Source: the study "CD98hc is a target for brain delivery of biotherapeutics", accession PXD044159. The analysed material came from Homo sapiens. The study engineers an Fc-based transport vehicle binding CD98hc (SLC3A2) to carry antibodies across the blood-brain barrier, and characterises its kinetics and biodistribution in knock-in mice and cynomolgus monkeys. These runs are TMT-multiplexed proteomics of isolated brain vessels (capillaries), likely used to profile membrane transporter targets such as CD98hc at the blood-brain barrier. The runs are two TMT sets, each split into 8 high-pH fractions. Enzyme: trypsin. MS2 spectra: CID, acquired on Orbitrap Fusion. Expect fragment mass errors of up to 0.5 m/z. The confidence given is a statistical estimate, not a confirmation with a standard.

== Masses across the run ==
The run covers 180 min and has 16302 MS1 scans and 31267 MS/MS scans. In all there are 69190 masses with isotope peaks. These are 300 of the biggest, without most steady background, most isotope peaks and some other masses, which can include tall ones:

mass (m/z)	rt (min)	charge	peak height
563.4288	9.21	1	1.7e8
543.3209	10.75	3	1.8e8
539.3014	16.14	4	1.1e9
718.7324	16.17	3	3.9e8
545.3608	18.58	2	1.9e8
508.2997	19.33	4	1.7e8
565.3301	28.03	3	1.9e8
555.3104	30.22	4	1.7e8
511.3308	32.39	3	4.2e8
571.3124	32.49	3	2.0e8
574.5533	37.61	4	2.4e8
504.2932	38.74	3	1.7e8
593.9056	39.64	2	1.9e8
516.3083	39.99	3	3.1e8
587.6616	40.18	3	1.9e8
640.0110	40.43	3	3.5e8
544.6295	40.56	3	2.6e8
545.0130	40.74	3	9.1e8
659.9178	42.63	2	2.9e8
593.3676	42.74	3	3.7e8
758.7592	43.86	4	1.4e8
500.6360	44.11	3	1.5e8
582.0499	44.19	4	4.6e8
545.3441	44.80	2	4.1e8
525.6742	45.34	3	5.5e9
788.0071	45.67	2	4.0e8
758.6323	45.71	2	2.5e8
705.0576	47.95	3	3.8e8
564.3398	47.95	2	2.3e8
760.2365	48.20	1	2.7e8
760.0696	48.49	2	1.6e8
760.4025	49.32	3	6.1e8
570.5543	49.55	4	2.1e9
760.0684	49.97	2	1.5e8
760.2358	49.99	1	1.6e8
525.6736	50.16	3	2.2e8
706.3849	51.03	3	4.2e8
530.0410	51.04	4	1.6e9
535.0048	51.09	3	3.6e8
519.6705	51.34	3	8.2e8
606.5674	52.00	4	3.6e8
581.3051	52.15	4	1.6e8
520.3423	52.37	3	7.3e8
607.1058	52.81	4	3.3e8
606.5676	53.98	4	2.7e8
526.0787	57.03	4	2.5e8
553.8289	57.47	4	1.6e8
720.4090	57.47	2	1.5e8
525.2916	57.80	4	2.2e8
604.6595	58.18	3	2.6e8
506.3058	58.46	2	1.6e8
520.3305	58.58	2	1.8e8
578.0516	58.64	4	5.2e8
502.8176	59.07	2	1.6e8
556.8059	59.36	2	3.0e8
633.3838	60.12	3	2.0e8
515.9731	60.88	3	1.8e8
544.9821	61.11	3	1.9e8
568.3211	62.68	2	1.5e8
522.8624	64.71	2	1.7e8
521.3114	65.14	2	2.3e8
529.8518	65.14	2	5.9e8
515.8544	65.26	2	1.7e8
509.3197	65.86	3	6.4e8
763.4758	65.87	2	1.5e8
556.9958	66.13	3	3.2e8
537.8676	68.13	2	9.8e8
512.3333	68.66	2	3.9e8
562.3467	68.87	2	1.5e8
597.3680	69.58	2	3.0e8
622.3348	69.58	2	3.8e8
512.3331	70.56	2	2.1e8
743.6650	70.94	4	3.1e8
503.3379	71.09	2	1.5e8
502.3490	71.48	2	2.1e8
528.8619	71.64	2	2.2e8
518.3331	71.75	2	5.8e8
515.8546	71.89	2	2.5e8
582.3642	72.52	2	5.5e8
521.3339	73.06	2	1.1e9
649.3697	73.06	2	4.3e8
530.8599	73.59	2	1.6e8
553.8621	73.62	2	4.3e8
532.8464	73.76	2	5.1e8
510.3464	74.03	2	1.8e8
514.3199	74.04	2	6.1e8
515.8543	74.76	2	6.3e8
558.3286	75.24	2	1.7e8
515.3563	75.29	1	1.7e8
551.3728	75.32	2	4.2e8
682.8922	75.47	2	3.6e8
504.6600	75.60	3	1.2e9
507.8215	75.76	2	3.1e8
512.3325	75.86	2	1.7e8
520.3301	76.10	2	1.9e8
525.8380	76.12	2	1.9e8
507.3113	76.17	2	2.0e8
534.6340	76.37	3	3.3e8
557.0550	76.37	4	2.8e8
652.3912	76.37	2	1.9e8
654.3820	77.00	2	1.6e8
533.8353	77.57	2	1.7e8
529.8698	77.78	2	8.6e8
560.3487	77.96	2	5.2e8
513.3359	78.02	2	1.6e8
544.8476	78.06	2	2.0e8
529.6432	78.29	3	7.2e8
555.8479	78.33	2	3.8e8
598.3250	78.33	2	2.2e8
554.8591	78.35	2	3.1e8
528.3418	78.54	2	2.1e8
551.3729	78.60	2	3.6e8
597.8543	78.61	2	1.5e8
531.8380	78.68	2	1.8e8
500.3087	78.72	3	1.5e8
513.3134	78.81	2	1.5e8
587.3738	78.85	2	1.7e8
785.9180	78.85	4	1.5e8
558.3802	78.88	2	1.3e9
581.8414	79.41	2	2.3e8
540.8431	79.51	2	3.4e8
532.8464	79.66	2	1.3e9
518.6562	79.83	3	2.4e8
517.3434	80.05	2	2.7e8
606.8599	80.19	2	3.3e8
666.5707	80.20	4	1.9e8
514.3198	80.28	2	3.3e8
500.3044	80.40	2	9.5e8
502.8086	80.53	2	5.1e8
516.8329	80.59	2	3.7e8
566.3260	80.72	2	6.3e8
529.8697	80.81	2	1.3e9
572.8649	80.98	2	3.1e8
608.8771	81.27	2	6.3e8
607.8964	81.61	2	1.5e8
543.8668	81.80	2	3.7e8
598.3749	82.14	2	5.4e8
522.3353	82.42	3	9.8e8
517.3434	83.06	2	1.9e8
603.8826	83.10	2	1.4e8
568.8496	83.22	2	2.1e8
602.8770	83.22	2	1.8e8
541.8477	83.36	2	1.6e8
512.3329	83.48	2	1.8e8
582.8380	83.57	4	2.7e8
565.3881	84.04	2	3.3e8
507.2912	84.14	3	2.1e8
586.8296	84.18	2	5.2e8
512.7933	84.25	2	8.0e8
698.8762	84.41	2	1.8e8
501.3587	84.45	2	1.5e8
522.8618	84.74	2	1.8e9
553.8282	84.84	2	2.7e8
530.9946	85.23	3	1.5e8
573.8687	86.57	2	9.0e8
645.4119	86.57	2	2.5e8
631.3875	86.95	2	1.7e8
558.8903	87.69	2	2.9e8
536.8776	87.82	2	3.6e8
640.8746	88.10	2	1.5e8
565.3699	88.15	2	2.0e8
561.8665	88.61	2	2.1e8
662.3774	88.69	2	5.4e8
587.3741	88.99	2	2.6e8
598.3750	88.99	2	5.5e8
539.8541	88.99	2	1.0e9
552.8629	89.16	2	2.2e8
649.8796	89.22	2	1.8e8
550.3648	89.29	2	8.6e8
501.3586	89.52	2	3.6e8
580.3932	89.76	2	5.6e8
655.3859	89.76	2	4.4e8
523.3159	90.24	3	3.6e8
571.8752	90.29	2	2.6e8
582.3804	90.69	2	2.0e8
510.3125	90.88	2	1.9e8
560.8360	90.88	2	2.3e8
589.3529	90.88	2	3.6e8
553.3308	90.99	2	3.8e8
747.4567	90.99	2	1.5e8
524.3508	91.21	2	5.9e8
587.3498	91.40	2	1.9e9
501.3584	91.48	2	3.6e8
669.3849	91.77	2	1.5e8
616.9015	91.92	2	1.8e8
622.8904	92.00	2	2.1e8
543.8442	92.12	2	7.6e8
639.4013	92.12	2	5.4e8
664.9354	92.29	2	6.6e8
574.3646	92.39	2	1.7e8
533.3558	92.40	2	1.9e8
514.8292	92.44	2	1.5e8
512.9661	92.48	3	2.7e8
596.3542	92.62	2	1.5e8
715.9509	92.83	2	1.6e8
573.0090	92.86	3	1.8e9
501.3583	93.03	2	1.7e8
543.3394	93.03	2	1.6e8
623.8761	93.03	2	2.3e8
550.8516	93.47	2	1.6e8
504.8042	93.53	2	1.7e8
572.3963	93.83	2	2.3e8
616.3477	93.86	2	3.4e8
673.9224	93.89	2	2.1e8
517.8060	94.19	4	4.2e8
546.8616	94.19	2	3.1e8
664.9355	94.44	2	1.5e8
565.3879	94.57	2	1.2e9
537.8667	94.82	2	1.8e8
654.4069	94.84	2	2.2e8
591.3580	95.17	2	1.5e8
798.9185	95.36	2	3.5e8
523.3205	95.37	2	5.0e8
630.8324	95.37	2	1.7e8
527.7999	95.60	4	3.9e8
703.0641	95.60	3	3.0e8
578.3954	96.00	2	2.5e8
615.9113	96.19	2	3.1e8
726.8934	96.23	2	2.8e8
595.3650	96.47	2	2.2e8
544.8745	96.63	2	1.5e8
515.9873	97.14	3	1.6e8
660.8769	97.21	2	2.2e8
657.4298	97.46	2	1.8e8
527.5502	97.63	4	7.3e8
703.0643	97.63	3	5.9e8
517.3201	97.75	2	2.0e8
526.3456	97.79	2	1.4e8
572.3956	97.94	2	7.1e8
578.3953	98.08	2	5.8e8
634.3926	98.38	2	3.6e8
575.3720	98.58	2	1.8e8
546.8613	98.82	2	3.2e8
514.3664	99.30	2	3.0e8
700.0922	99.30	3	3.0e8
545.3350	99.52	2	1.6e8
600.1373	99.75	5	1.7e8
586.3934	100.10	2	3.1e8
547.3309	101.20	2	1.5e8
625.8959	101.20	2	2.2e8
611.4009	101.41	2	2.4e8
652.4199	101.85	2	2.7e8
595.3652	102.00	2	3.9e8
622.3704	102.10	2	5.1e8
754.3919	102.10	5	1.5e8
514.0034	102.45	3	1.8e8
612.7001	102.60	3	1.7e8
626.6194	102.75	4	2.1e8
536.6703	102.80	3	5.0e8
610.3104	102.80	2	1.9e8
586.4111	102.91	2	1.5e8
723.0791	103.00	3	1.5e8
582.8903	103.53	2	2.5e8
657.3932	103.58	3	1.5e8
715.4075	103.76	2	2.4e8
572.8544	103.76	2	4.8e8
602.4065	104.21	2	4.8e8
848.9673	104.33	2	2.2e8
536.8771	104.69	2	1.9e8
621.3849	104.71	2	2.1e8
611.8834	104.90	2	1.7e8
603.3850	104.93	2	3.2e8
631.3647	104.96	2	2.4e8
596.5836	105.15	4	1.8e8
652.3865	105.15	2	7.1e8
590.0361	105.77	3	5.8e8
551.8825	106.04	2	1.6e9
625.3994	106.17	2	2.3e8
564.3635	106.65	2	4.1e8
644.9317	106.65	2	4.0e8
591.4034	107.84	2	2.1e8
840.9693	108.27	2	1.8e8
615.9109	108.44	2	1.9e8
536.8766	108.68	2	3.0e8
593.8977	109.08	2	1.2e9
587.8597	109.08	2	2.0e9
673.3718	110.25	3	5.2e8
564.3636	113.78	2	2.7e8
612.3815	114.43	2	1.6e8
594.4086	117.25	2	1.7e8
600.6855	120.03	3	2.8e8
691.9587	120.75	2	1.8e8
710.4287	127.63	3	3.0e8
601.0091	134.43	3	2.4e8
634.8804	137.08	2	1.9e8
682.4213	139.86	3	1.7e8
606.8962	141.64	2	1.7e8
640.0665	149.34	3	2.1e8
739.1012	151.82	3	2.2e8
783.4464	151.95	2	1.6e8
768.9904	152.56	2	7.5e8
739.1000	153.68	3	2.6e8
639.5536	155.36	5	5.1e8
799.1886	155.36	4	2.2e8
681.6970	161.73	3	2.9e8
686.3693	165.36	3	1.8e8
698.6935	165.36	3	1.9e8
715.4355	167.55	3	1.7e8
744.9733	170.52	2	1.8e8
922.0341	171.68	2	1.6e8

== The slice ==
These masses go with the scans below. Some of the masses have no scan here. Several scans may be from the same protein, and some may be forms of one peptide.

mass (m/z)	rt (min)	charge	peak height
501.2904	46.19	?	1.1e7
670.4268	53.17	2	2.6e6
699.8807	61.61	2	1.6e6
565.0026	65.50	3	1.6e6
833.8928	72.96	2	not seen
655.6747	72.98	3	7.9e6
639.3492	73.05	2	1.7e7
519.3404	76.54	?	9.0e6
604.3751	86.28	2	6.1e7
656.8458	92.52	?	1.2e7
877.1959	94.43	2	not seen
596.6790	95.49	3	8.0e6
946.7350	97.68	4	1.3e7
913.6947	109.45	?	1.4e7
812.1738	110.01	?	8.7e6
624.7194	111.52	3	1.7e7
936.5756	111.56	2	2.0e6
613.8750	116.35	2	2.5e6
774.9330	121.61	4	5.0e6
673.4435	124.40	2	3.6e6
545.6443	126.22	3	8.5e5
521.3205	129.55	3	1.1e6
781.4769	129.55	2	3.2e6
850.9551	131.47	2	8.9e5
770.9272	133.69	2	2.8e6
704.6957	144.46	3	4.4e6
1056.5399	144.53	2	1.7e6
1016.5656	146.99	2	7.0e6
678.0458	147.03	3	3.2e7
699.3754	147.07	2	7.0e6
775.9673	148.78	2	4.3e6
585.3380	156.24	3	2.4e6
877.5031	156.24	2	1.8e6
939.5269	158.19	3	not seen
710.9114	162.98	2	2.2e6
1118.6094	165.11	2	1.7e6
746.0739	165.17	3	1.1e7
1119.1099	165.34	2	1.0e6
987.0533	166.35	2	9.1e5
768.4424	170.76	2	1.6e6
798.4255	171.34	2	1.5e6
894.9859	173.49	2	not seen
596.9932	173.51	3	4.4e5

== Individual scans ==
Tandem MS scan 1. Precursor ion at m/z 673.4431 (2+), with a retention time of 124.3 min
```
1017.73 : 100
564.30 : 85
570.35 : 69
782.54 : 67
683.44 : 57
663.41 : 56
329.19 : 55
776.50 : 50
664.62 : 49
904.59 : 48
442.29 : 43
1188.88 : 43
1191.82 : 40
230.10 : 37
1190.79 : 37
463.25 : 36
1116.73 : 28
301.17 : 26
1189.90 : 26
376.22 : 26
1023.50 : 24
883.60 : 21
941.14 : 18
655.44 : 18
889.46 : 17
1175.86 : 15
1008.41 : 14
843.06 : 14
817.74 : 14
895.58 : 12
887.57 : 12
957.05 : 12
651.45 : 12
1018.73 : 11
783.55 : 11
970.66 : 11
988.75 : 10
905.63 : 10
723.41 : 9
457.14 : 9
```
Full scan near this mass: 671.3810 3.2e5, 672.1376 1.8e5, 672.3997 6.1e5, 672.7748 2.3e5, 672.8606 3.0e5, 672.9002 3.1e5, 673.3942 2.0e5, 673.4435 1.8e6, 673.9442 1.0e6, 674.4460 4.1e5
Sequence: (tmt)-VLQLVTSK(tmt)
Confidence: near certain
Assignments: 1017.73 y7, 564.30 y3, 570.35 b3, 782.54 b5, 683.44 b4, 663.41 y4, 329.19 b1, 776.50 y5, 904.59 y6, 442.29 b2, 463.25 y2, 301.17 a1, 376.22 y1, 883.60 b6, 655.44 a4, 887.57 y6-NH3, 1018.73 y7 13C, 783.55 b5 13C, 970.66 b7, 905.63 y6 13C

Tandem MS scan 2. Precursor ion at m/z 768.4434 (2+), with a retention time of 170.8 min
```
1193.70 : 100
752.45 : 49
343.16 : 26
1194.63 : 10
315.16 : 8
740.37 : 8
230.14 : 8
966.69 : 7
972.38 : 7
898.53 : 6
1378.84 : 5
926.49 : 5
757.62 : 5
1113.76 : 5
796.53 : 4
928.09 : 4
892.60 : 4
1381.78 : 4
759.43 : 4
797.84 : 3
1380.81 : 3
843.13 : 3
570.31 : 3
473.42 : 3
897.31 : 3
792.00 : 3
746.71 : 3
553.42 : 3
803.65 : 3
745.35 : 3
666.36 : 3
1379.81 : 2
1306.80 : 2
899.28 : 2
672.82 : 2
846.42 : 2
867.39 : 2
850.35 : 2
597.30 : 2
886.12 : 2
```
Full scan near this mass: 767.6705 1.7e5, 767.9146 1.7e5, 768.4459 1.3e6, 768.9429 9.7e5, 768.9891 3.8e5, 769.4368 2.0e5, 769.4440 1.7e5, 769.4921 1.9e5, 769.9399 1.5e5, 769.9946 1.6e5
Sequence: (tmt)-LPGLGEAVFFTR
Confidence: near certain
Assignments: 1193.70 y11, 343.16 b1, 1194.63 y11 13C, 315.16 a1, 740.37 y6, 966.69 b8, 926.49 y8, 1113.76 b9, 796.53 b6, 759.43 precursor-H2O++, 570.31 y4, 553.42 y4-NH3, 867.39 b7, 597.30 y11++

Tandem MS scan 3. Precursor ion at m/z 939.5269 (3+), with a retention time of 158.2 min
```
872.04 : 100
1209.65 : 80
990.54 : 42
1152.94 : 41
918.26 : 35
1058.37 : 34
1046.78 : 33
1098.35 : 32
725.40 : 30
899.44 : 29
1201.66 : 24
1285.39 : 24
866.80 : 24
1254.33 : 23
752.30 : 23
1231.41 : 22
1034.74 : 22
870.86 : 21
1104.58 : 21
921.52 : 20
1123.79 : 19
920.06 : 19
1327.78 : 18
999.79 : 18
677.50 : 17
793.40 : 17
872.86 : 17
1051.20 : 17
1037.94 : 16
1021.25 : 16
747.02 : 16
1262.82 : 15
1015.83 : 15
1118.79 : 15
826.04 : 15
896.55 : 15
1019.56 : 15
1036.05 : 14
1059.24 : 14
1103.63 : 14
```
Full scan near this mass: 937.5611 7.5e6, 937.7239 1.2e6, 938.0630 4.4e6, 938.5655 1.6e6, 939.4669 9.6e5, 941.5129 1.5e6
Sequence: no peptide assigned

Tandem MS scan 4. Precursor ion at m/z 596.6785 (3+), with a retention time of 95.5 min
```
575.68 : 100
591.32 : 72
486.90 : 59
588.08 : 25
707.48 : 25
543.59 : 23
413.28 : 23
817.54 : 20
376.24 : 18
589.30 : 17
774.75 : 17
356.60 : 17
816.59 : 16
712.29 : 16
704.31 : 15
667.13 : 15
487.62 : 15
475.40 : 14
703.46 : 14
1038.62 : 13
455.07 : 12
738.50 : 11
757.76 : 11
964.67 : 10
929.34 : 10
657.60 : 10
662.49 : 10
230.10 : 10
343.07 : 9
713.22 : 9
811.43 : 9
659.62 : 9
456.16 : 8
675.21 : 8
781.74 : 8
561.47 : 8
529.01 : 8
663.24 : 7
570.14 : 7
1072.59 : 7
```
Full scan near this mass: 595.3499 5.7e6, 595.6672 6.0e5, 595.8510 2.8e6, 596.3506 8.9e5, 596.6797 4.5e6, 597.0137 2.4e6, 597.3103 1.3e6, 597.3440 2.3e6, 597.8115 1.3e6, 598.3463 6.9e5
Sequence: (tmt)-TIMHLM(ox)INNVK(tmt)
Confidence: near certain
Assignments: 575.68 b3, 486.90 b6++ or y10+++, 543.59 b7++, 413.28 b5++, 376.24 y1, 816.59 y5, 712.29 b4, 475.40 y2, 703.46 y4, 657.60 b9++, 713.22 b4 13C

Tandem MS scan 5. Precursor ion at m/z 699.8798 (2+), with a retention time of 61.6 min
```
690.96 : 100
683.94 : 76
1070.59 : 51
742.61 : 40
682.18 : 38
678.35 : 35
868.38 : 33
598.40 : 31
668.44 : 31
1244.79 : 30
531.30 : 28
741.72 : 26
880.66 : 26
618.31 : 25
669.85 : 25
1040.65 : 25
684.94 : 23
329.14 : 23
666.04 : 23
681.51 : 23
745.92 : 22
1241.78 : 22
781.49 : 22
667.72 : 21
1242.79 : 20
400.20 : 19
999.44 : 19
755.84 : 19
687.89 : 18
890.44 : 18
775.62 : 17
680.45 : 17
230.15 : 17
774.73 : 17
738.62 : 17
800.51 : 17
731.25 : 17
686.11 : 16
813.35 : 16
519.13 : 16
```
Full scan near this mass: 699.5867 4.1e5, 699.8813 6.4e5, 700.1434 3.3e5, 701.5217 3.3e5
Sequence: (tmt)-VAMHLVC(cam)PSR
Confidence: near certain
Assignments: 690.96 precursor-H2O++, 1070.59 y9, 868.38 y7, 668.44 b4, 531.30 b3, 880.66 b6, 618.31 y5, 1040.65 b7, 329.14 b1, 781.49 b5, 400.20 b2, 999.44 y8, 519.13 y4

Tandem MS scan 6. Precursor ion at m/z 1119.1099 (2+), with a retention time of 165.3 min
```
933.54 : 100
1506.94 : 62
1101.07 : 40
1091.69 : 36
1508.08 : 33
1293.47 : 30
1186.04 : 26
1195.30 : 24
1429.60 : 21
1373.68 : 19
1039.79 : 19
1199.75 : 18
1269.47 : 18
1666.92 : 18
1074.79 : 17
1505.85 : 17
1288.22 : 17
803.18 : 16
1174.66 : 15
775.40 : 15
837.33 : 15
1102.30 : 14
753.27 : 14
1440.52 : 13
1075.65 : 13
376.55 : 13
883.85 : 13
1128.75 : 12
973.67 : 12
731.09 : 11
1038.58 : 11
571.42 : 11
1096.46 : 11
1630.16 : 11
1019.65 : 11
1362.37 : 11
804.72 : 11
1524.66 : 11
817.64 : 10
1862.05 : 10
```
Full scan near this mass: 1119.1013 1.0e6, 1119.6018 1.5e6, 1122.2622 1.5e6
Sequence: not identified

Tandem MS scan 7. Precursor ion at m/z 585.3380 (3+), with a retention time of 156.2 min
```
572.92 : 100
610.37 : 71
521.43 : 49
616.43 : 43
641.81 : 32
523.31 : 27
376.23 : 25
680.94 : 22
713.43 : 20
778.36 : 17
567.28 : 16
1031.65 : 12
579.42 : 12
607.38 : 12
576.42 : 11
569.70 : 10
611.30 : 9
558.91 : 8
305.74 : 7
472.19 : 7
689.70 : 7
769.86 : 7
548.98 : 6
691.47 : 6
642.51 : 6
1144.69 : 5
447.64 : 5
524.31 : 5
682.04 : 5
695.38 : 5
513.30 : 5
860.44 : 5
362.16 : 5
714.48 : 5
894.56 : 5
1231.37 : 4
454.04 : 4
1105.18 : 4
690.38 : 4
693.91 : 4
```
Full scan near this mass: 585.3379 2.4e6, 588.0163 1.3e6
Sequence: VVSSVLQFGNISFK(tmt)
Confidence: near certain
Assignments: 572.92 b11++, 610.37 y3, 521.43 y7++, 616.43 b12++, 641.81 y9++, 523.31 y2, 376.23 y1, 680.94 b13-H2O++, 713.43 b7, 778.36 y12++, 567.28 b6-H2O, 1031.65 b10, 579.42 precursor-H2O+++, 607.38 b12-H2O++, 576.42 y8-H2O++, 611.30 y3 13C, 305.74 y3++, 472.19 b5, 691.47 y10++, 1144.69 b11, 524.31 y2 13C, 695.38 b7-H2O, 860.44 b8, 362.16 y4++, 714.48 b7 13C, 894.56 y6

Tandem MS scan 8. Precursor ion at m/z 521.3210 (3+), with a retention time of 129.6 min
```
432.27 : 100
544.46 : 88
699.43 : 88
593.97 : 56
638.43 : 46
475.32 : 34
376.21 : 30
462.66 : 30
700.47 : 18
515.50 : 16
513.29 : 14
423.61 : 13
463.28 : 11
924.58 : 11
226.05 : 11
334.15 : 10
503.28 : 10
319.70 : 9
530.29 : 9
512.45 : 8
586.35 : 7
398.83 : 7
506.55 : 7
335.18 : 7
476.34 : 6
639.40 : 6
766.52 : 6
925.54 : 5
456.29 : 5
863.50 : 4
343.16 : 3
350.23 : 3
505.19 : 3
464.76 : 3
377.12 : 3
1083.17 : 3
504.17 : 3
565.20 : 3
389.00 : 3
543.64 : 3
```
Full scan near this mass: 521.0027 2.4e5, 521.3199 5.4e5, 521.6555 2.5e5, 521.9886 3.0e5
Sequence: (tmt)-AVIWPQYVK(tmt)
Confidence: near certain
Assignments: 432.27 y5++, 544.46 b7++, 699.43 b4, 593.97 b8++, 638.43 y3, 475.32 y2, 376.21 y1, 462.66 b6++, 700.47 b4 13C, 515.50 precursor-H2O+++, 513.29 b3, 924.58 b6, 319.70 y3++, 398.83 b5++, 476.34 y2 13C, 639.40 y3 13C, 766.52 y4, 925.54 b6 13C, 863.50 y5, 350.23 b4++, 377.12 y1 13C

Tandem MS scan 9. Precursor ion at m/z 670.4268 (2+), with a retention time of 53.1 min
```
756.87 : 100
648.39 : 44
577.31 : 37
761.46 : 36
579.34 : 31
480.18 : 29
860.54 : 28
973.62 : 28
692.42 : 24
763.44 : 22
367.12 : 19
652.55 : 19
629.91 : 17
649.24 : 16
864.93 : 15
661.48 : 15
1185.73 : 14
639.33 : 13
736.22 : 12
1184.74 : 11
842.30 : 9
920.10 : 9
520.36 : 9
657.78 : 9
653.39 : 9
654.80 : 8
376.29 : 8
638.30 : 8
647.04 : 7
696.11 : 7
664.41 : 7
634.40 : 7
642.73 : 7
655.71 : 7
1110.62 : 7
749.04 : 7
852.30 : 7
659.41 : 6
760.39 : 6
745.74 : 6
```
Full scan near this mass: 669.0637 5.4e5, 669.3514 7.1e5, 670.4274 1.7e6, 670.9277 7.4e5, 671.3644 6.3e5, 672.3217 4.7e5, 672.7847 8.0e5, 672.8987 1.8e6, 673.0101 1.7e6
Sequence: (tmt)-HLVLAGGSK(tmt)
Confidence: near certain
Assignments: 648.39 y5, 577.31 y4, 761.46 y6, 579.34 b3, 480.18 b2, 860.54 y7, 973.62 y8, 692.42 b4, 763.44 b5, 367.12 b1, 649.24 y5 13C, 661.48 precursor-H2O++, 520.36 y3, 376.29 y1, 664.41 a4

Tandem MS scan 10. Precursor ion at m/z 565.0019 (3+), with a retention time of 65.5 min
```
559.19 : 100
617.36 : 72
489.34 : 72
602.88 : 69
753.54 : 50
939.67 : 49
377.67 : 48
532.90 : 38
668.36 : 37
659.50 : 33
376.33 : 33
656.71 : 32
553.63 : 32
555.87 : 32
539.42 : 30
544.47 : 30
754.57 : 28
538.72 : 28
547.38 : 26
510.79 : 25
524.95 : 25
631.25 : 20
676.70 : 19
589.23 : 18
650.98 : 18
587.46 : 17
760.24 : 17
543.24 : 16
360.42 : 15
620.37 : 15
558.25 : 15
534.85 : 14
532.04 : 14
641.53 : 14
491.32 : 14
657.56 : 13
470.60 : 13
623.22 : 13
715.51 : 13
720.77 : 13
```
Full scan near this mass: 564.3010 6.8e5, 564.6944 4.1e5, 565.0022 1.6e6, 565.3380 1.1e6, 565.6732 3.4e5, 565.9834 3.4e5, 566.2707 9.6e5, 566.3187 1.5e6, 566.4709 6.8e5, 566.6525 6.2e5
Sequence: (tmt)-QPVAQWHQLK(tmt)
Confidence: near certain
Assignments: 559.19 precursor-H2O+++, 617.36 y3, 489.34 y2, 602.88 b8++, 753.54 b5, 939.67 b6, 668.36 y9++, 659.50 b9++, 376.33 y1, 538.72 b7++, 534.85 y6++, 470.60 b6++ or y5++

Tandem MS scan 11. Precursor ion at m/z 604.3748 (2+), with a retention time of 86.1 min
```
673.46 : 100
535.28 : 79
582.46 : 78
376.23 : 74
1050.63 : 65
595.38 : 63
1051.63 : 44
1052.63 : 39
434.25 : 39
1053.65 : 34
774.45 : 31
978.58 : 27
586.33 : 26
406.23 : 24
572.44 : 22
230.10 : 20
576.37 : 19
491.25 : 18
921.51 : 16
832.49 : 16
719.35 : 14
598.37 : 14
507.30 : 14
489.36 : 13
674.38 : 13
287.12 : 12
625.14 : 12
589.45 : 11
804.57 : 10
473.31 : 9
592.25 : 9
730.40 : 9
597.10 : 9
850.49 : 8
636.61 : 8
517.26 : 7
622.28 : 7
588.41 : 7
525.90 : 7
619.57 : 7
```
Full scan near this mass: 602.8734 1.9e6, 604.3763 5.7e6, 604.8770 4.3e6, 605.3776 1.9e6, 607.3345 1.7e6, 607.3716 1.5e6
Sequence: (tmt)-GFTPSLK(tmt)
Confidence: near certain
Assignments: 673.46 y4, 535.28 b3, 376.23 y1, 595.38 precursor-H2O++, 434.25 b2, 774.45 y5, 406.23 a2, 576.37 y3, 921.51 y6, 832.49 b6, 719.35 b5, 507.30 a3, 489.36 y2, 674.38 y4 13C, 287.12 b1, 517.26 b3-H2O

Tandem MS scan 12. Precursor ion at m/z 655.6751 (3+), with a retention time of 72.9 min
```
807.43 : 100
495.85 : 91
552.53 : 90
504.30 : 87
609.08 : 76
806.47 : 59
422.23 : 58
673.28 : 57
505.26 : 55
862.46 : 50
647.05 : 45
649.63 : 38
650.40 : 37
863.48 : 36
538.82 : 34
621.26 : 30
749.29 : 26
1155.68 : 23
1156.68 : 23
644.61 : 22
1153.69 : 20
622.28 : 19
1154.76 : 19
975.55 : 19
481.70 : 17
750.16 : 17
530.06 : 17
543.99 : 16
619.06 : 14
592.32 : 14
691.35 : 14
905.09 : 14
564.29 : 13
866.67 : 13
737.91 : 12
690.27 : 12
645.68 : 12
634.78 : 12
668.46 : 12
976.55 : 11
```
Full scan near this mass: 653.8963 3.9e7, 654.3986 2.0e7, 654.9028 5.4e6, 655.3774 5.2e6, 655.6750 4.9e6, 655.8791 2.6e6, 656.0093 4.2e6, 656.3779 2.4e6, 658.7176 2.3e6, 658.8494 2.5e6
Sequence: (tmt)-TFNHNFILQGSSTNR
Confidence: near certain
Assignments: 495.85 b6++, 552.53 b7++, 609.08 b8++, 422.23 b5++, 673.28 b9++, 862.46 y8, 649.63 precursor-H2O+++, 621.26 y6, 749.29 y7, 975.55 y9, 619.06 y11++, 592.32 b3, 564.29 y5, 976.55 y9 13C

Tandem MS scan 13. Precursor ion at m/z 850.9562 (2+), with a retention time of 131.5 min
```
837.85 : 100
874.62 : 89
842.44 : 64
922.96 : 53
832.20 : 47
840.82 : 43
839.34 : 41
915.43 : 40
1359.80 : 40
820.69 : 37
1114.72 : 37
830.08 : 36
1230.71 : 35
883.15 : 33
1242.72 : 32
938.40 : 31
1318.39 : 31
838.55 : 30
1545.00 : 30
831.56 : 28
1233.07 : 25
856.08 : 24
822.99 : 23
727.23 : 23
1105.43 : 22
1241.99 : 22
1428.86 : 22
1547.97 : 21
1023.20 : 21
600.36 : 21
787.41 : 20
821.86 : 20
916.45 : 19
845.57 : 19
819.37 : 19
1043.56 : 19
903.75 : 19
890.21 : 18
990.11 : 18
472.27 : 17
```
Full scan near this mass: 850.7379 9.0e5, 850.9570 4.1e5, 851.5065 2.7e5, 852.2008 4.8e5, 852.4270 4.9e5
Sequence: (tmt)-LEQWAGQAGAWVR
Confidence: very likely
Assignments: 842.44 precursor-H2O++, 839.34 b5-H2O, 915.43 y9, 600.36 b3, 787.41 y7, 916.45 y9 13C, 472.27 b2

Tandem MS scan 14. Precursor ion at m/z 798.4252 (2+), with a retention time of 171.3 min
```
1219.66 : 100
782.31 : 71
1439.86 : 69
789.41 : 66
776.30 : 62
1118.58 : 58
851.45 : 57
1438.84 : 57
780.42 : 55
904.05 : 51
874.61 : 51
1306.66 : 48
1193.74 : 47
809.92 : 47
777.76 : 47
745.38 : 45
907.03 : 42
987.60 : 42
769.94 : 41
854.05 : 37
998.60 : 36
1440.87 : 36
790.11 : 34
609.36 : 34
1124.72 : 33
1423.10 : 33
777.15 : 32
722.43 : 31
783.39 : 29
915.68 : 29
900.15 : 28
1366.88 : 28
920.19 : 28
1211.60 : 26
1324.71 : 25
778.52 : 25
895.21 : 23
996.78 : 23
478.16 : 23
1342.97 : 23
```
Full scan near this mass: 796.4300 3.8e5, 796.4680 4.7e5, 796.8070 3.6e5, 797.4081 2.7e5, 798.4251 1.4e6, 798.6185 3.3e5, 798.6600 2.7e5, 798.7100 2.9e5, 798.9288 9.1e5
Sequence: (tmt)-FTMLEC(cam)LSLPR
Confidence: near certain
Assignments: 1219.66 y10, 789.41 precursor-H2O++, 1118.58 y9, 851.45 b5, 874.61 y7, 1306.66 b9-H2O, 745.38 y6, 987.60 y8, 609.36 b3, 1124.72 b7, 722.43 b4, 1211.60 b8, 1324.71 b9, 478.16 b2

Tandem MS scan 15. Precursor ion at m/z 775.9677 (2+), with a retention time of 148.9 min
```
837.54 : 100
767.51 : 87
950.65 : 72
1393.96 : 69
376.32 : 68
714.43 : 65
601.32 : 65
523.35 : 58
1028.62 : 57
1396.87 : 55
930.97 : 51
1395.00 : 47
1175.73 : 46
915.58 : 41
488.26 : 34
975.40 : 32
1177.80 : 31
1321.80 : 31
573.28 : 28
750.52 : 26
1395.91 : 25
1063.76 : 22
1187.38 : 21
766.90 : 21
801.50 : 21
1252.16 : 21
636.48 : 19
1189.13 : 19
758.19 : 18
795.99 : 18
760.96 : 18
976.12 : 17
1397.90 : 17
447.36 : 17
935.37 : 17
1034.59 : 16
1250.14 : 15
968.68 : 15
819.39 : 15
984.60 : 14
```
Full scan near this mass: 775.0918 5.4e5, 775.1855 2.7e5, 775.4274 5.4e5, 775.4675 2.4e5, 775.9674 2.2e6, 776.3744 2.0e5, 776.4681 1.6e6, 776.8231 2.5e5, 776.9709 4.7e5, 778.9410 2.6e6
Sequence: (tmt)-GSNIISNLFK(tmt)
Confidence: near certain
Assignments: 837.54 y5, 950.65 y6, 376.32 y1, 714.43 b5, 601.32 b4, 523.35 y2, 1028.62 b8, 1175.73 b9, 915.58 b7, 488.26 b3, 1177.80 y8, 750.52 y4, 1063.76 y7, 766.90 precursor-H2O++, 801.50 b6, 636.48 y3

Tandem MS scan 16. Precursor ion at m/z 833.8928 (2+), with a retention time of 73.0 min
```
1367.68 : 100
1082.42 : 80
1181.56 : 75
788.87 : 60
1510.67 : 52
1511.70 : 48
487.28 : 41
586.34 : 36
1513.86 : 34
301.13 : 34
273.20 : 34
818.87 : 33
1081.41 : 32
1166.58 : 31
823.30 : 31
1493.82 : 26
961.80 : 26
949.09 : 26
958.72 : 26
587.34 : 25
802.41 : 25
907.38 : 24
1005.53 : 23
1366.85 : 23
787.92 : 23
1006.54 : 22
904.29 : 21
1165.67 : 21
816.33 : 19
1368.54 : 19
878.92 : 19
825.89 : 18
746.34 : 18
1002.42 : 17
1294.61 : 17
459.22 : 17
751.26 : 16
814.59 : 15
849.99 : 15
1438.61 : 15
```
Sequence: (tmt)-AWVC(cam)C(cam)VC(cam)QQAR
Confidence: near certain
Assignments: 487.28 b2, 586.34 b3, 301.13 b1, 273.20 a1, 1081.41 y8, 1005.53 b6, 904.29 y7-NH3, 746.34 b4, 459.22 a2

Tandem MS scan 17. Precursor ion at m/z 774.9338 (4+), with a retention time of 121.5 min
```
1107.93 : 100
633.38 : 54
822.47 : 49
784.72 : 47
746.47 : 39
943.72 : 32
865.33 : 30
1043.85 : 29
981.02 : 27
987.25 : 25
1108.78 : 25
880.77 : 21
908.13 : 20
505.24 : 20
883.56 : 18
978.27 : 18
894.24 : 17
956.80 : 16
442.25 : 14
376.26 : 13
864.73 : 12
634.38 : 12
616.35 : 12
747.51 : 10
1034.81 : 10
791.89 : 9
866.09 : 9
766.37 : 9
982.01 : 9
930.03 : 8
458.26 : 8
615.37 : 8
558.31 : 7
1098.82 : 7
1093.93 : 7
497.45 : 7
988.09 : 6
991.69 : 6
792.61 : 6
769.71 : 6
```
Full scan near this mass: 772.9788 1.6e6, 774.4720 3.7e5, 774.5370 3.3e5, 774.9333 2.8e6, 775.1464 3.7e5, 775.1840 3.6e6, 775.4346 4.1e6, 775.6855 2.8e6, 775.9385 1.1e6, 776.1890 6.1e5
Sequence: (tmt)-PMPPRPPLPNQQFGVSLQHLQEK(tmt)
Confidence: near certain
Assignments: 1107.93 b18++, 633.38 y3, 784.72 b19+++, 746.47 y4, 943.72 b15++, 865.33 b13++, 1043.85 b17++, 987.25 b16++, 880.77 y21+++, 908.13 b22+++, 505.24 y2, 883.56 y5, 978.27 b16-H2O++, 894.24 b14++, 442.25 y5++, 376.26 y1, 616.35 y3-NH3, 747.51 y4 13C, 1034.81 b17-H2O++, 791.89 b12++, 458.26 b2, 615.37 y3-H2O, 558.31 b8++, 991.69 y15++

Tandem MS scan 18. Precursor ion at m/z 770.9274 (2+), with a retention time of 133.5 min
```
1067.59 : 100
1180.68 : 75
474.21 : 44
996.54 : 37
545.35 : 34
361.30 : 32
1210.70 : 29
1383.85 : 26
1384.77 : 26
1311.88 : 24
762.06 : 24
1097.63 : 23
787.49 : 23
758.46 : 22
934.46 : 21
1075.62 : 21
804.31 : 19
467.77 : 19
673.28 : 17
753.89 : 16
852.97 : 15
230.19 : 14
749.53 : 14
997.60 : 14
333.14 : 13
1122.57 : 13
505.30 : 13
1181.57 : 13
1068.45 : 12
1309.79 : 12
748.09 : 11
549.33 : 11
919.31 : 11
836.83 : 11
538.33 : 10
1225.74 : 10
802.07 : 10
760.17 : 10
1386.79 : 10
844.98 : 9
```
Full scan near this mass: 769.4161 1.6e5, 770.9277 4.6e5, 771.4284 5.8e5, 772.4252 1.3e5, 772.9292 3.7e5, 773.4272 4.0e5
Sequence: (tmt)-MIAGANFYIVGR
Confidence: near certain
Assignments: 1067.59 y10, 1180.68 y11, 474.21 b2, 996.54 y9, 545.35 b3, 361.30 b1, 1210.70 b9, 762.06 precursor-H2O++, 1097.63 b8, 787.49 b6, 934.46 b7, 673.28 b5, 997.60 y9 13C, 333.14 a1, 1181.57 y11 13C, 1068.45 y10 13C, 1309.79 b10

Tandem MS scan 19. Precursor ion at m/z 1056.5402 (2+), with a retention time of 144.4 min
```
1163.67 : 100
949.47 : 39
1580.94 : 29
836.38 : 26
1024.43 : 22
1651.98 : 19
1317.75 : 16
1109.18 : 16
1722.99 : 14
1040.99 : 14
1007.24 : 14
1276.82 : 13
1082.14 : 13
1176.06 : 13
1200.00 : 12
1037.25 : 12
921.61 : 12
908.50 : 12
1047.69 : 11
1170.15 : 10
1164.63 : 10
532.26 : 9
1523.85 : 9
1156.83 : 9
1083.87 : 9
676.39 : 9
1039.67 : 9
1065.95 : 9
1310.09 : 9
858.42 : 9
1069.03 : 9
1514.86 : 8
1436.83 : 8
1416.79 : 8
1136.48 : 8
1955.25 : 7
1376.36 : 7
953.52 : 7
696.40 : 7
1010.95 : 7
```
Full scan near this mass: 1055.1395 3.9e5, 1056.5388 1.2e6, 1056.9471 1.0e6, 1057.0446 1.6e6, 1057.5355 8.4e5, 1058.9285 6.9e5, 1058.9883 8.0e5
Sequence: (tmt)-C(cam)AAGSC(cam)IPSAIVSFTVSR
Confidence: near certain
Assignments: 1163.67 y11, 949.47 b7, 1580.94 y15, 836.38 b6, 1651.98 y16, 1317.75 b11, 1722.99 y17, 1276.82 y12, 921.61 a7, 908.50 y8, 1047.69 precursor-H2O++, 1164.63 y11 13C, 532.26 b3, 1523.85 y14, 676.39 b5, 1436.83 y13, 1416.79 b12, 696.40 y6

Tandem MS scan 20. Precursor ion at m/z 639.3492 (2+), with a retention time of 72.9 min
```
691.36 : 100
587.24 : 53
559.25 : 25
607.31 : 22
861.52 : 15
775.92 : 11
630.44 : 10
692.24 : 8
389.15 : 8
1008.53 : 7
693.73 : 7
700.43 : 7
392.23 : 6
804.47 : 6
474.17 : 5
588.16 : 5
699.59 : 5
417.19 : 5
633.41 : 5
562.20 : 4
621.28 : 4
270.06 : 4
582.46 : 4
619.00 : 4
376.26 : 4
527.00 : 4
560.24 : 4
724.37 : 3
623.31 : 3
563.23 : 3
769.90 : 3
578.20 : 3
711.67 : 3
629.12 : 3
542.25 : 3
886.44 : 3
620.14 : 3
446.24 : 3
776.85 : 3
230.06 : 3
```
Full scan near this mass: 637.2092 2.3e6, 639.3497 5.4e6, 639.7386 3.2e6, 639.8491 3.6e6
Sequence: none found

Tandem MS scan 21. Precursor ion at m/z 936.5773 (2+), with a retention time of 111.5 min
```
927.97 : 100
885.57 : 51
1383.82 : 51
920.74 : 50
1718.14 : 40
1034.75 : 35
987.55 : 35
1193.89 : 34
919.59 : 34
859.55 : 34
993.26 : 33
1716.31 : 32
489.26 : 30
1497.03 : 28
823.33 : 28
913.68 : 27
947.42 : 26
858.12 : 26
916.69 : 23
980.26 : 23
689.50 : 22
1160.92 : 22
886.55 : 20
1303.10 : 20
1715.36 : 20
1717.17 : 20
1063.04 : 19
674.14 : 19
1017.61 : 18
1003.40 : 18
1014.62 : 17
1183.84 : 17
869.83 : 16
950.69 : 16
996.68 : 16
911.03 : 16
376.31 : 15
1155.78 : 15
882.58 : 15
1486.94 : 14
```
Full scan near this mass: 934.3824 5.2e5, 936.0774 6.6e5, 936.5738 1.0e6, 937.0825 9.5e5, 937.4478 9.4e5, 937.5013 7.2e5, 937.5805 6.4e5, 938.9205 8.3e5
Sequence: (tmt)-RNVIFQPVAELK(tmt)
Confidence: near certain
Assignments: 927.97 precursor-H2O++, 885.57 y6, 1383.82 b10, 987.55 b6, 859.55 b5, 489.26 y2, 1497.03 b11, 689.50 y4, 1160.92 y8, 886.55 y6 13C, 1183.84 b8, 996.68 y7-NH3, 376.31 y1, 1155.78 a8, 1486.94 y11

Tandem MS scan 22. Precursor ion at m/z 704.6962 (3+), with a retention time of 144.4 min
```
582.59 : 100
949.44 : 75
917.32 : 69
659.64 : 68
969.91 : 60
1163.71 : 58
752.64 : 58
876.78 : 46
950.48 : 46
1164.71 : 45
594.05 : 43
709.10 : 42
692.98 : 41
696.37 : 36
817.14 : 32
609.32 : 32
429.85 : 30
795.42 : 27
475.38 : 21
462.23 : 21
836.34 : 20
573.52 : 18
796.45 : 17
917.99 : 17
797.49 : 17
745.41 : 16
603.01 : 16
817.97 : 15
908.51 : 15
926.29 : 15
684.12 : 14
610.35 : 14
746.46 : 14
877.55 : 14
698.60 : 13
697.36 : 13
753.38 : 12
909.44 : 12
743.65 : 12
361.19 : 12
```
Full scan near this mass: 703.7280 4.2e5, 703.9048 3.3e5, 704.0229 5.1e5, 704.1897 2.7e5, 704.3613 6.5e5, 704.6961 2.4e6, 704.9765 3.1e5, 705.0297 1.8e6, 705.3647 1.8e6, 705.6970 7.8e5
Same neutral mass as scan 19, at another charge and at about the same time. Recurring here: that scan's b6, b7, y6, y8 and y11.
Sequence: (tmt)-C(cam)AAGSC(cam)IPSAIVSFTVSR
Confidence: very likely
Assignments: 582.59 y11++, 949.44 b7, 659.64 b11++, 969.91 b17++, 1163.71 y11, 752.64 b13++, 876.78 b15++, 950.48 b7 13C, 1164.71 y11 13C, 594.05 b10-H2O++, 709.10 b12++, 696.37 y6, 817.14 b14-H2O++, 609.32 y5, 795.42 y7, 475.38 b7++, 462.23 y4, 836.34 b6, 573.52 y11-H2O++, 796.45 y7 13C, 603.01 b10++, 908.51 y8, 926.29 b16++, 610.35 y5 13C, 697.36 y6 13C, 753.38 y14-H2O++, 743.65 b13-H2O++, 361.19 y3

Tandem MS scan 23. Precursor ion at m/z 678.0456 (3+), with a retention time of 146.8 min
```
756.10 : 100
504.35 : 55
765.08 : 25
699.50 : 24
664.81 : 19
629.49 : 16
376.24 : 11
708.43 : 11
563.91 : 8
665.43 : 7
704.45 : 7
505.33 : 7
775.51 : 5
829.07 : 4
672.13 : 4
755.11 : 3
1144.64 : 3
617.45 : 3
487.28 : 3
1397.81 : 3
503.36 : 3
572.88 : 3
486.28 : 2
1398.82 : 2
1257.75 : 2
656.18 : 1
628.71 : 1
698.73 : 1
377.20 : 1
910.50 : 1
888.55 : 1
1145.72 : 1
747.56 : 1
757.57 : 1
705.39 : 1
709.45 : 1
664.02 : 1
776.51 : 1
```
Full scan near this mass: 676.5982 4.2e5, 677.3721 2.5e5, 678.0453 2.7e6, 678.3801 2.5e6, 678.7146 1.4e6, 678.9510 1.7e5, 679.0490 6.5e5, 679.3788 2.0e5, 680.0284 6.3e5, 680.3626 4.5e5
Sequence: (tmt)-AYFNGQSFIASIQK(tmt)
Confidence: near certain
Assignments: 756.10 b12-H2O++, 504.35 y2, 765.08 b12++, 699.50 b11-H2O++, 664.81 b10++, 629.49 b9++, 376.24 y1, 708.43 b11++ or b4-NH3, 563.91 b8-H2O++, 704.45 y4, 505.33 y2 13C, 775.51 y5, 829.07 b13++, 672.13 precursor-H2O+++, 1144.64 b8, 617.45 y3, 487.28 y2-NH3, 1397.81 b11-H2O, 572.88 b8++, 486.28 y2-H2O, 1398.82 b11-H2O 13C, 1257.75 b9, 377.20 y1 13C, 910.50 b6, 888.55 y6, 1145.72 b8 13C, 705.39 y4 13C, 776.51 y5 13C

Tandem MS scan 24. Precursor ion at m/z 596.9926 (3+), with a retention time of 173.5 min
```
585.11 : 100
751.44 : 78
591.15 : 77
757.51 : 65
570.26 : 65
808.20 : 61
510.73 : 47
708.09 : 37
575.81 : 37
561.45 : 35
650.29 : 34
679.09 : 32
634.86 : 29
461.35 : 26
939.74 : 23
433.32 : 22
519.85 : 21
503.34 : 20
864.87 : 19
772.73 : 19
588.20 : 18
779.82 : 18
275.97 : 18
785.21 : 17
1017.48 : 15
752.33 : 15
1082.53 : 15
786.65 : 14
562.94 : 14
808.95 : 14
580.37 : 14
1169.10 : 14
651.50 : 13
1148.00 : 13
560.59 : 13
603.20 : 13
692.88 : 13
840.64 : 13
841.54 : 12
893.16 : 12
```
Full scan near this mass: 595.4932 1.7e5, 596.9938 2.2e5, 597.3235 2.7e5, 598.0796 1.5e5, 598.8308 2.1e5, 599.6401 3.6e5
Sequence: (tmt)-TFTVSSSVTFQVTR
Confidence: very likely
Assignments: 751.44 y6, 591.15 precursor-H2O+++, 757.51 b12++, 570.26 b9++, 808.20 b13++, 510.73 b8-H2O++, 708.09 b11++, 561.45 b9-H2O++ or b3-H2O, 650.29 y5, 634.86 b10-H2O++, 519.85 b8++, 503.34 y4, 275.97 y2, 752.33 y6 13C

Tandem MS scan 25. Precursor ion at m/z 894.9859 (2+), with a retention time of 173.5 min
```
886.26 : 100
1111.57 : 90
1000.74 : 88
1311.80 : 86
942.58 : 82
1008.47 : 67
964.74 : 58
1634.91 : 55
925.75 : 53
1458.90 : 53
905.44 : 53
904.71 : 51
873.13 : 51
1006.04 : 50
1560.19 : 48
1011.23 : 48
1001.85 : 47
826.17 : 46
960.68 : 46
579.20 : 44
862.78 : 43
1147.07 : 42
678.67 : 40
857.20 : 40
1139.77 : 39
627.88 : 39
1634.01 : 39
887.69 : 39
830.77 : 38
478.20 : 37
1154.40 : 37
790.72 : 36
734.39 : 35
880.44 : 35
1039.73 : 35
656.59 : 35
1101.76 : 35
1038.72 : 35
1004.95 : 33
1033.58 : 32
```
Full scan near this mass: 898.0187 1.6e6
Sequence: (tmt)-TFTVSSSVTFQVTR
Confidence: very likely
Assignments: 886.26 precursor-H2O++, 1111.57 y10, 1311.80 y12, 1458.90 y13, 579.20 b3, 678.67 b4, 1139.77 b9, 478.20 b2, 656.59 y12++, 1038.72 b8

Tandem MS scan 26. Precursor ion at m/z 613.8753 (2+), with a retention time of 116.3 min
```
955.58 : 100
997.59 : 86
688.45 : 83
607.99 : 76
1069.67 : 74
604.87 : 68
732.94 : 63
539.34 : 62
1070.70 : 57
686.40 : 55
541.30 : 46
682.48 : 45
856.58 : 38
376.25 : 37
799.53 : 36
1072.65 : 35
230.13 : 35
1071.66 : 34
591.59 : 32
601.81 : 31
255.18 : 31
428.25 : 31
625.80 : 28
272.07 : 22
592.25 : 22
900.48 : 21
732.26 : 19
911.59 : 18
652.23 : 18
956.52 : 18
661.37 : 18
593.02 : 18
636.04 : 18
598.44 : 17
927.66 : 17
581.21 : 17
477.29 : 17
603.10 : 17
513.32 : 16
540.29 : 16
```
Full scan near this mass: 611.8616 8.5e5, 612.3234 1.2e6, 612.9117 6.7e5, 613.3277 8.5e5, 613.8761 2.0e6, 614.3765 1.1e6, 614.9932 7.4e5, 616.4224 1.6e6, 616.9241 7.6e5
Sequence: (tmt)-PTLFPAVPR
Confidence: near certain
Assignments: 955.58 b7, 688.45 b4, 604.87 precursor-H2O++, 539.34 y5, 686.40 y6, 541.30 b3, 856.58 b6, 799.53 y7, 428.25 b2, 272.07 y2, 900.48 y8, 956.52 b7 13C, 513.32 a3, 540.29 y5 13C

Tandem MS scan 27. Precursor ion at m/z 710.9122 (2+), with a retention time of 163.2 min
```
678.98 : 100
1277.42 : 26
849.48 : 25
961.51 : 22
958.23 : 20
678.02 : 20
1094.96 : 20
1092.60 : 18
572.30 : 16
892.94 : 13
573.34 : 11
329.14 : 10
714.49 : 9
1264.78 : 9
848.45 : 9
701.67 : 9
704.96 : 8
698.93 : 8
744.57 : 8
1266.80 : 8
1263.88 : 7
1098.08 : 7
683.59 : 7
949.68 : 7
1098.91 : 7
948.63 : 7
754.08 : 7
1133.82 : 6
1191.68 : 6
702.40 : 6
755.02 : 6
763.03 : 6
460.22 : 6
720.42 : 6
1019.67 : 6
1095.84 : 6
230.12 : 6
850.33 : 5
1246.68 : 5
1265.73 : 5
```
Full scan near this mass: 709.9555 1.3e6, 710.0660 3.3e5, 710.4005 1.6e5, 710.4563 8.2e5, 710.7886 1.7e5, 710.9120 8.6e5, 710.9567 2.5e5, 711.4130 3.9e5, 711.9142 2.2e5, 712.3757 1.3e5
Sequence: (tmt)-VMLFEVANLR
Confidence: near certain
Assignments: 849.48 b5, 961.51 y8, 1092.60 y9, 572.30 y5, 573.34 b3, 329.14 b1, 848.45 y7, 701.67 precursor-H2O++, 948.63 b6, 460.22 b2, 720.42 b4, 1019.67 b7, 850.33 b5 13C, 1246.68 b9

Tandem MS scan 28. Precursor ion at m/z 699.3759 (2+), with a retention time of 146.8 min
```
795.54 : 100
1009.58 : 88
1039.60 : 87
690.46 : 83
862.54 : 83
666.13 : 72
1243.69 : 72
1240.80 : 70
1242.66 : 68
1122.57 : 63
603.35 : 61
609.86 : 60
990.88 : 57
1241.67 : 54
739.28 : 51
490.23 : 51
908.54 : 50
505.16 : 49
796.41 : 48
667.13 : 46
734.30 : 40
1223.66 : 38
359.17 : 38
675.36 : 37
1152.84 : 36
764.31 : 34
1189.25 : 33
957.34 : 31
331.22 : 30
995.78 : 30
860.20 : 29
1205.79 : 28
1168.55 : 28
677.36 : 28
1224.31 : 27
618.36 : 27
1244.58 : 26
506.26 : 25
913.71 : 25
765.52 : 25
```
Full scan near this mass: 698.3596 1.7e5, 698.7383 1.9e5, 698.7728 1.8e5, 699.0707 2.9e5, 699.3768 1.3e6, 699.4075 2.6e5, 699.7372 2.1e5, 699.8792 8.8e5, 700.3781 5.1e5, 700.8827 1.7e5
Sequence: (tmt)-EMIMQFITR
Confidence: near certain
Assignments: 795.54 y6, 1009.58 b6, 1039.60 y8, 690.46 precursor-H2O++, 862.54 b5, 1122.57 b7, 603.35 b3, 490.23 b2, 908.54 y7, 796.41 y6 13C, 734.30 b4, 1223.66 b8, 359.17 b1, 331.22 a1, 1205.79 b8-H2O

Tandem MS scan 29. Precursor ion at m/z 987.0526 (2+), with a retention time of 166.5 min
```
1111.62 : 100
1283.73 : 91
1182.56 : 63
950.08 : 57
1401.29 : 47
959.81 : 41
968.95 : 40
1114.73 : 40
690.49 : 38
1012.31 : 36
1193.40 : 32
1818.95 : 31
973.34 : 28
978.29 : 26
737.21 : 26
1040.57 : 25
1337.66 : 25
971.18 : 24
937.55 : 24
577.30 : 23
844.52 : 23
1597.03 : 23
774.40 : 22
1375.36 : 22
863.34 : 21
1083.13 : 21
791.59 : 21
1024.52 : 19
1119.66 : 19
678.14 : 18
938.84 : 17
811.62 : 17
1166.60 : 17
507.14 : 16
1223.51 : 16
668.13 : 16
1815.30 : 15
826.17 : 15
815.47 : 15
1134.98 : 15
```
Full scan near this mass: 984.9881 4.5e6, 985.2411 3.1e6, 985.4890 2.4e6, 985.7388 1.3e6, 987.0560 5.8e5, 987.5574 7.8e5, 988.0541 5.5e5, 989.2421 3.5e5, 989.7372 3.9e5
Sequence: (tmt)-FSLLTASSSITEMK(tmt)
Confidence: near certain
Assignments: 1111.62 y8, 1283.73 y10, 1182.56 y9, 690.49 b4, 978.29 precursor-H2O++, 737.21 y4, 1337.66 b11, 937.55 y6, 577.30 b3, 844.52 b6-H2O, 1597.03 y13, 791.59 b5, 1024.52 y7, 507.14 y2

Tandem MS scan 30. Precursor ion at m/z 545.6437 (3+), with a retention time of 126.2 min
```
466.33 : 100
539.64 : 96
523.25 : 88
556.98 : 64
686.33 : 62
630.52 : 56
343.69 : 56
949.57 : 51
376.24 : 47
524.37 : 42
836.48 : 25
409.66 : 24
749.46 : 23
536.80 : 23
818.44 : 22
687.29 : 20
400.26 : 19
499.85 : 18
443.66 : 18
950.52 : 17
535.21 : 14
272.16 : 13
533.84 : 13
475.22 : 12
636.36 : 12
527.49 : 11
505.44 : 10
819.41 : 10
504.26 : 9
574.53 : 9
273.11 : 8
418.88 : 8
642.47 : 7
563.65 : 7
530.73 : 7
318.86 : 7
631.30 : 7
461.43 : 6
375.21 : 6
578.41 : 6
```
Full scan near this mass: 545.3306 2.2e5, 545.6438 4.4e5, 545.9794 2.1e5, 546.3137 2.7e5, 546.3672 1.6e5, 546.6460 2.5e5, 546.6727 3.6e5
Sequence: (tmt)-AFTSLSLYM(ox)K(tmt)
Confidence: near certain
Assignments: 466.33 b7-H2O++, 539.64 precursor-H2O+++, 523.25 y2, 556.98 b8++, 686.33 y3, 630.52 b9++, 343.69 y3++, 949.57 b7, 376.24 y1, 836.48 b6, 409.66 b6-H2O++, 749.46 b5, 818.44 b6-H2O, 687.29 y3 13C, 400.26 y4++, 443.66 y5++, 950.52 b7 13C, 475.22 b7++, 636.36 b4, 819.41 b6-H2O 13C, 418.88 b6++, 318.86 b4++, 375.21 b5++

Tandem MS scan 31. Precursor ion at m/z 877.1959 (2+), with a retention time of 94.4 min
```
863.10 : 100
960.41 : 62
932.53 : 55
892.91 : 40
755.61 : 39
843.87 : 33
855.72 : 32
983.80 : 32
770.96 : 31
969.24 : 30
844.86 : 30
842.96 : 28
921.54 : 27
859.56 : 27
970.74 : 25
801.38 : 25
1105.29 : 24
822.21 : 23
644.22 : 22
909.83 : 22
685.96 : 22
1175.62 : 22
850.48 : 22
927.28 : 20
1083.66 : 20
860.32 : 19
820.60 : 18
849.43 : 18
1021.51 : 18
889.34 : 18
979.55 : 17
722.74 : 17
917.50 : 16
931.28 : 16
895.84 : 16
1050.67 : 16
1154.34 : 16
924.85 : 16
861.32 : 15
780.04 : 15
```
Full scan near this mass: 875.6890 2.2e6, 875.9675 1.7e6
Sequence: unassigned

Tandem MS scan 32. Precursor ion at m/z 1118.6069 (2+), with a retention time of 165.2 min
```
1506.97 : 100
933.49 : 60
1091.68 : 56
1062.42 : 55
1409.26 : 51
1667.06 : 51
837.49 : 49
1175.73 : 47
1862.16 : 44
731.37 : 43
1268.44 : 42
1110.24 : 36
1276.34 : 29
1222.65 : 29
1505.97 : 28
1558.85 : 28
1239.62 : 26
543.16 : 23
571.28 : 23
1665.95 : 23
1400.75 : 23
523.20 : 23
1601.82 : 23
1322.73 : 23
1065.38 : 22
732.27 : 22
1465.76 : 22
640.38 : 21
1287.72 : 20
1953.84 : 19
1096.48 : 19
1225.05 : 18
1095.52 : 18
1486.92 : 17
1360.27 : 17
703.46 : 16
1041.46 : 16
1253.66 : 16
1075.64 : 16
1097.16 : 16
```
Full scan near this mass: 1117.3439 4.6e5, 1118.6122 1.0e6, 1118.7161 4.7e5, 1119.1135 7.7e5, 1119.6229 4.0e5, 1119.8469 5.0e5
Against scan 15, this peptide measures about 685.28 Da heavier. The peaks in common include scan 15's y2 and y5. Moved by the same mass: that scan's b6 to 1486.92 (b12 here).
Sequence: (tmt)-NNLC(cam)PSGSNIISNLFK(tmt)
Confidence: very likely
Assignments: 933.49 y6-NH3, 837.49 y5, 731.37 b4, 1505.97 y12, 543.16 a3, 571.28 b3, 1665.95 y13, 523.20 y2, 732.27 b4 13C, 1486.92 b12, 703.46 a4, 1041.46 b8-H2O

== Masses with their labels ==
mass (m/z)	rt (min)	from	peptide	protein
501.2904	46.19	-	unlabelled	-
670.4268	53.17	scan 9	(tmt)-HLVLAGGSK(tmt)	SUPT5H
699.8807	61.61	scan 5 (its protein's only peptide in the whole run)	(tmt)-VAMHLVC(cam)PSR	B4GAT1 (rests on one peptide)
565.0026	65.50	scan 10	(tmt)-QPVAQWHQLK(tmt)	SYT7
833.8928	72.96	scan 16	(tmt)-AWVC(cam)C(cam)VC(cam)QQAR	MYRIP
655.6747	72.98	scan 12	(tmt)-TFNHNFILQGSSTNR	MYRIP
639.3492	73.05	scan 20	unlabelled	-
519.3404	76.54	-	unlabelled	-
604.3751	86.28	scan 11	(tmt)-GFTPSLK(tmt)	ACSL5
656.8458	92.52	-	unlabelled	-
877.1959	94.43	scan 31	unlabelled	-
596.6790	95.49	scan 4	(tmt)-TIMHLM(ox)INNVK(tmt)	DNM3
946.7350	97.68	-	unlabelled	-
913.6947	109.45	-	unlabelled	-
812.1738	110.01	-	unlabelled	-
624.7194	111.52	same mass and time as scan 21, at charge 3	(tmt)-RNVIFQPVAELK(tmt)	PFKP
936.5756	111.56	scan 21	(tmt)-RNVIFQPVAELK(tmt)	PFKP
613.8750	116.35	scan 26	(tmt)-PTLFPAVPR	ACSL5
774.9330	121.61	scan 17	(tmt)-PMPPRPPLPNQQFGVSLQHLQEK(tmt)	ARHGAP1
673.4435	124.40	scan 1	(tmt)-VLQLVTSK(tmt)	DNM3
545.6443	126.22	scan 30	(tmt)-AFTSLSLYM(ox)K(tmt)	LAMA4
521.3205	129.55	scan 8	(tmt)-AVIWPQYVK(tmt)	GHITM
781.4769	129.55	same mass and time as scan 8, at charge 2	(tmt)-AVIWPQYVK(tmt)	GHITM
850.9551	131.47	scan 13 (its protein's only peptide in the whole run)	(tmt)-LEQWAGQAGAWVR	EGFL8 (rests on one peptide)
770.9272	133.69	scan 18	(tmt)-MIAGANFYIVGR	PAPSS2
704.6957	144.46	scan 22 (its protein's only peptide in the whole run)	(tmt)-C(cam)AAGSC(cam)IPSAIVSFTVSR	MLC1 (rests on one peptide)
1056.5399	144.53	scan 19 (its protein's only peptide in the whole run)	(tmt)-C(cam)AAGSC(cam)IPSAIVSFTVSR	MLC1 (rests on one peptide)
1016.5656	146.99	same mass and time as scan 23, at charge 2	(tmt)-AYFNGQSFIASIQK(tmt)	LAMA4
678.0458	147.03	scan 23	(tmt)-AYFNGQSFIASIQK(tmt)	LAMA4
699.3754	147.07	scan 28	(tmt)-EMIMQFITR	DNM3
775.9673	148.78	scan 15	(tmt)-GSNIISNLFK(tmt)	CD81
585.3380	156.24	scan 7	VVSSVLQFGNISFK(tmt)	MYH10
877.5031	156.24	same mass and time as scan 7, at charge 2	VVSSVLQFGNISFK(tmt)	MYH10
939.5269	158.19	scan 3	unlabelled	-
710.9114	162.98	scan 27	(tmt)-VMLFEVANLR	VAT1L
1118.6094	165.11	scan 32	(tmt)-NNLC(cam)PSGSNIISNLFK(tmt)	CD81
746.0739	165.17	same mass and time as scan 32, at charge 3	(tmt)-NNLC(cam)PSGSNIISNLFK(tmt)	CD81
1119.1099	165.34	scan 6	unlabelled	-
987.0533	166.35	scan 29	(tmt)-FSLLTASSSITEMK(tmt)	ARFGEF2
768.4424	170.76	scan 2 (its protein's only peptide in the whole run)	(tmt)-LPGLGEAVFFTR	ATG9A (rests on one peptide)
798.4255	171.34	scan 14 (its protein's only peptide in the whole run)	(tmt)-FTMLEC(cam)LSLPR	EPHB4 (rests on one peptide)
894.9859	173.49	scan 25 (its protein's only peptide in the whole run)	(tmt)-TFTVSSSVTFQVTR	CADM3 (rests on one peptide)
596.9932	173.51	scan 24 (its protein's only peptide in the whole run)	(tmt)-TFTVSSSVTFQVTR	CADM3 (rests on one peptide)

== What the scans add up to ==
- Scans 1, 4 and 28: 3 peptides of Dynamin-3 (DNM3, Q9UQ16). These scans cover residues 70-77, 158-166 and 684-694 of its 869 residues.
- Scans 11 and 26: 2 peptides of Long-chain-fatty-acid--CoA ligase 5 (ACSL5, Q9ULC5). These scans cover residues 201-207 and 345-353 of its 683 residues.
- Scans 12 and 16: 2 peptides of Rab effector MyRIP (MYRIP, Q8NFW9). These scans cover residues 101-111 and 823-837 of its 859 residues.
- Scans 15 and 32: 2 peptides of CD81 antigen (CD81, P60033). These scans cover residues 172-187 of its 236 residues.
- Scans 23 and 30: 2 peptides of Laminin subunit alpha-4 (LAMA4, Q16363). These scans cover residues 857-866 and 1237-1250 of its 1823 residues.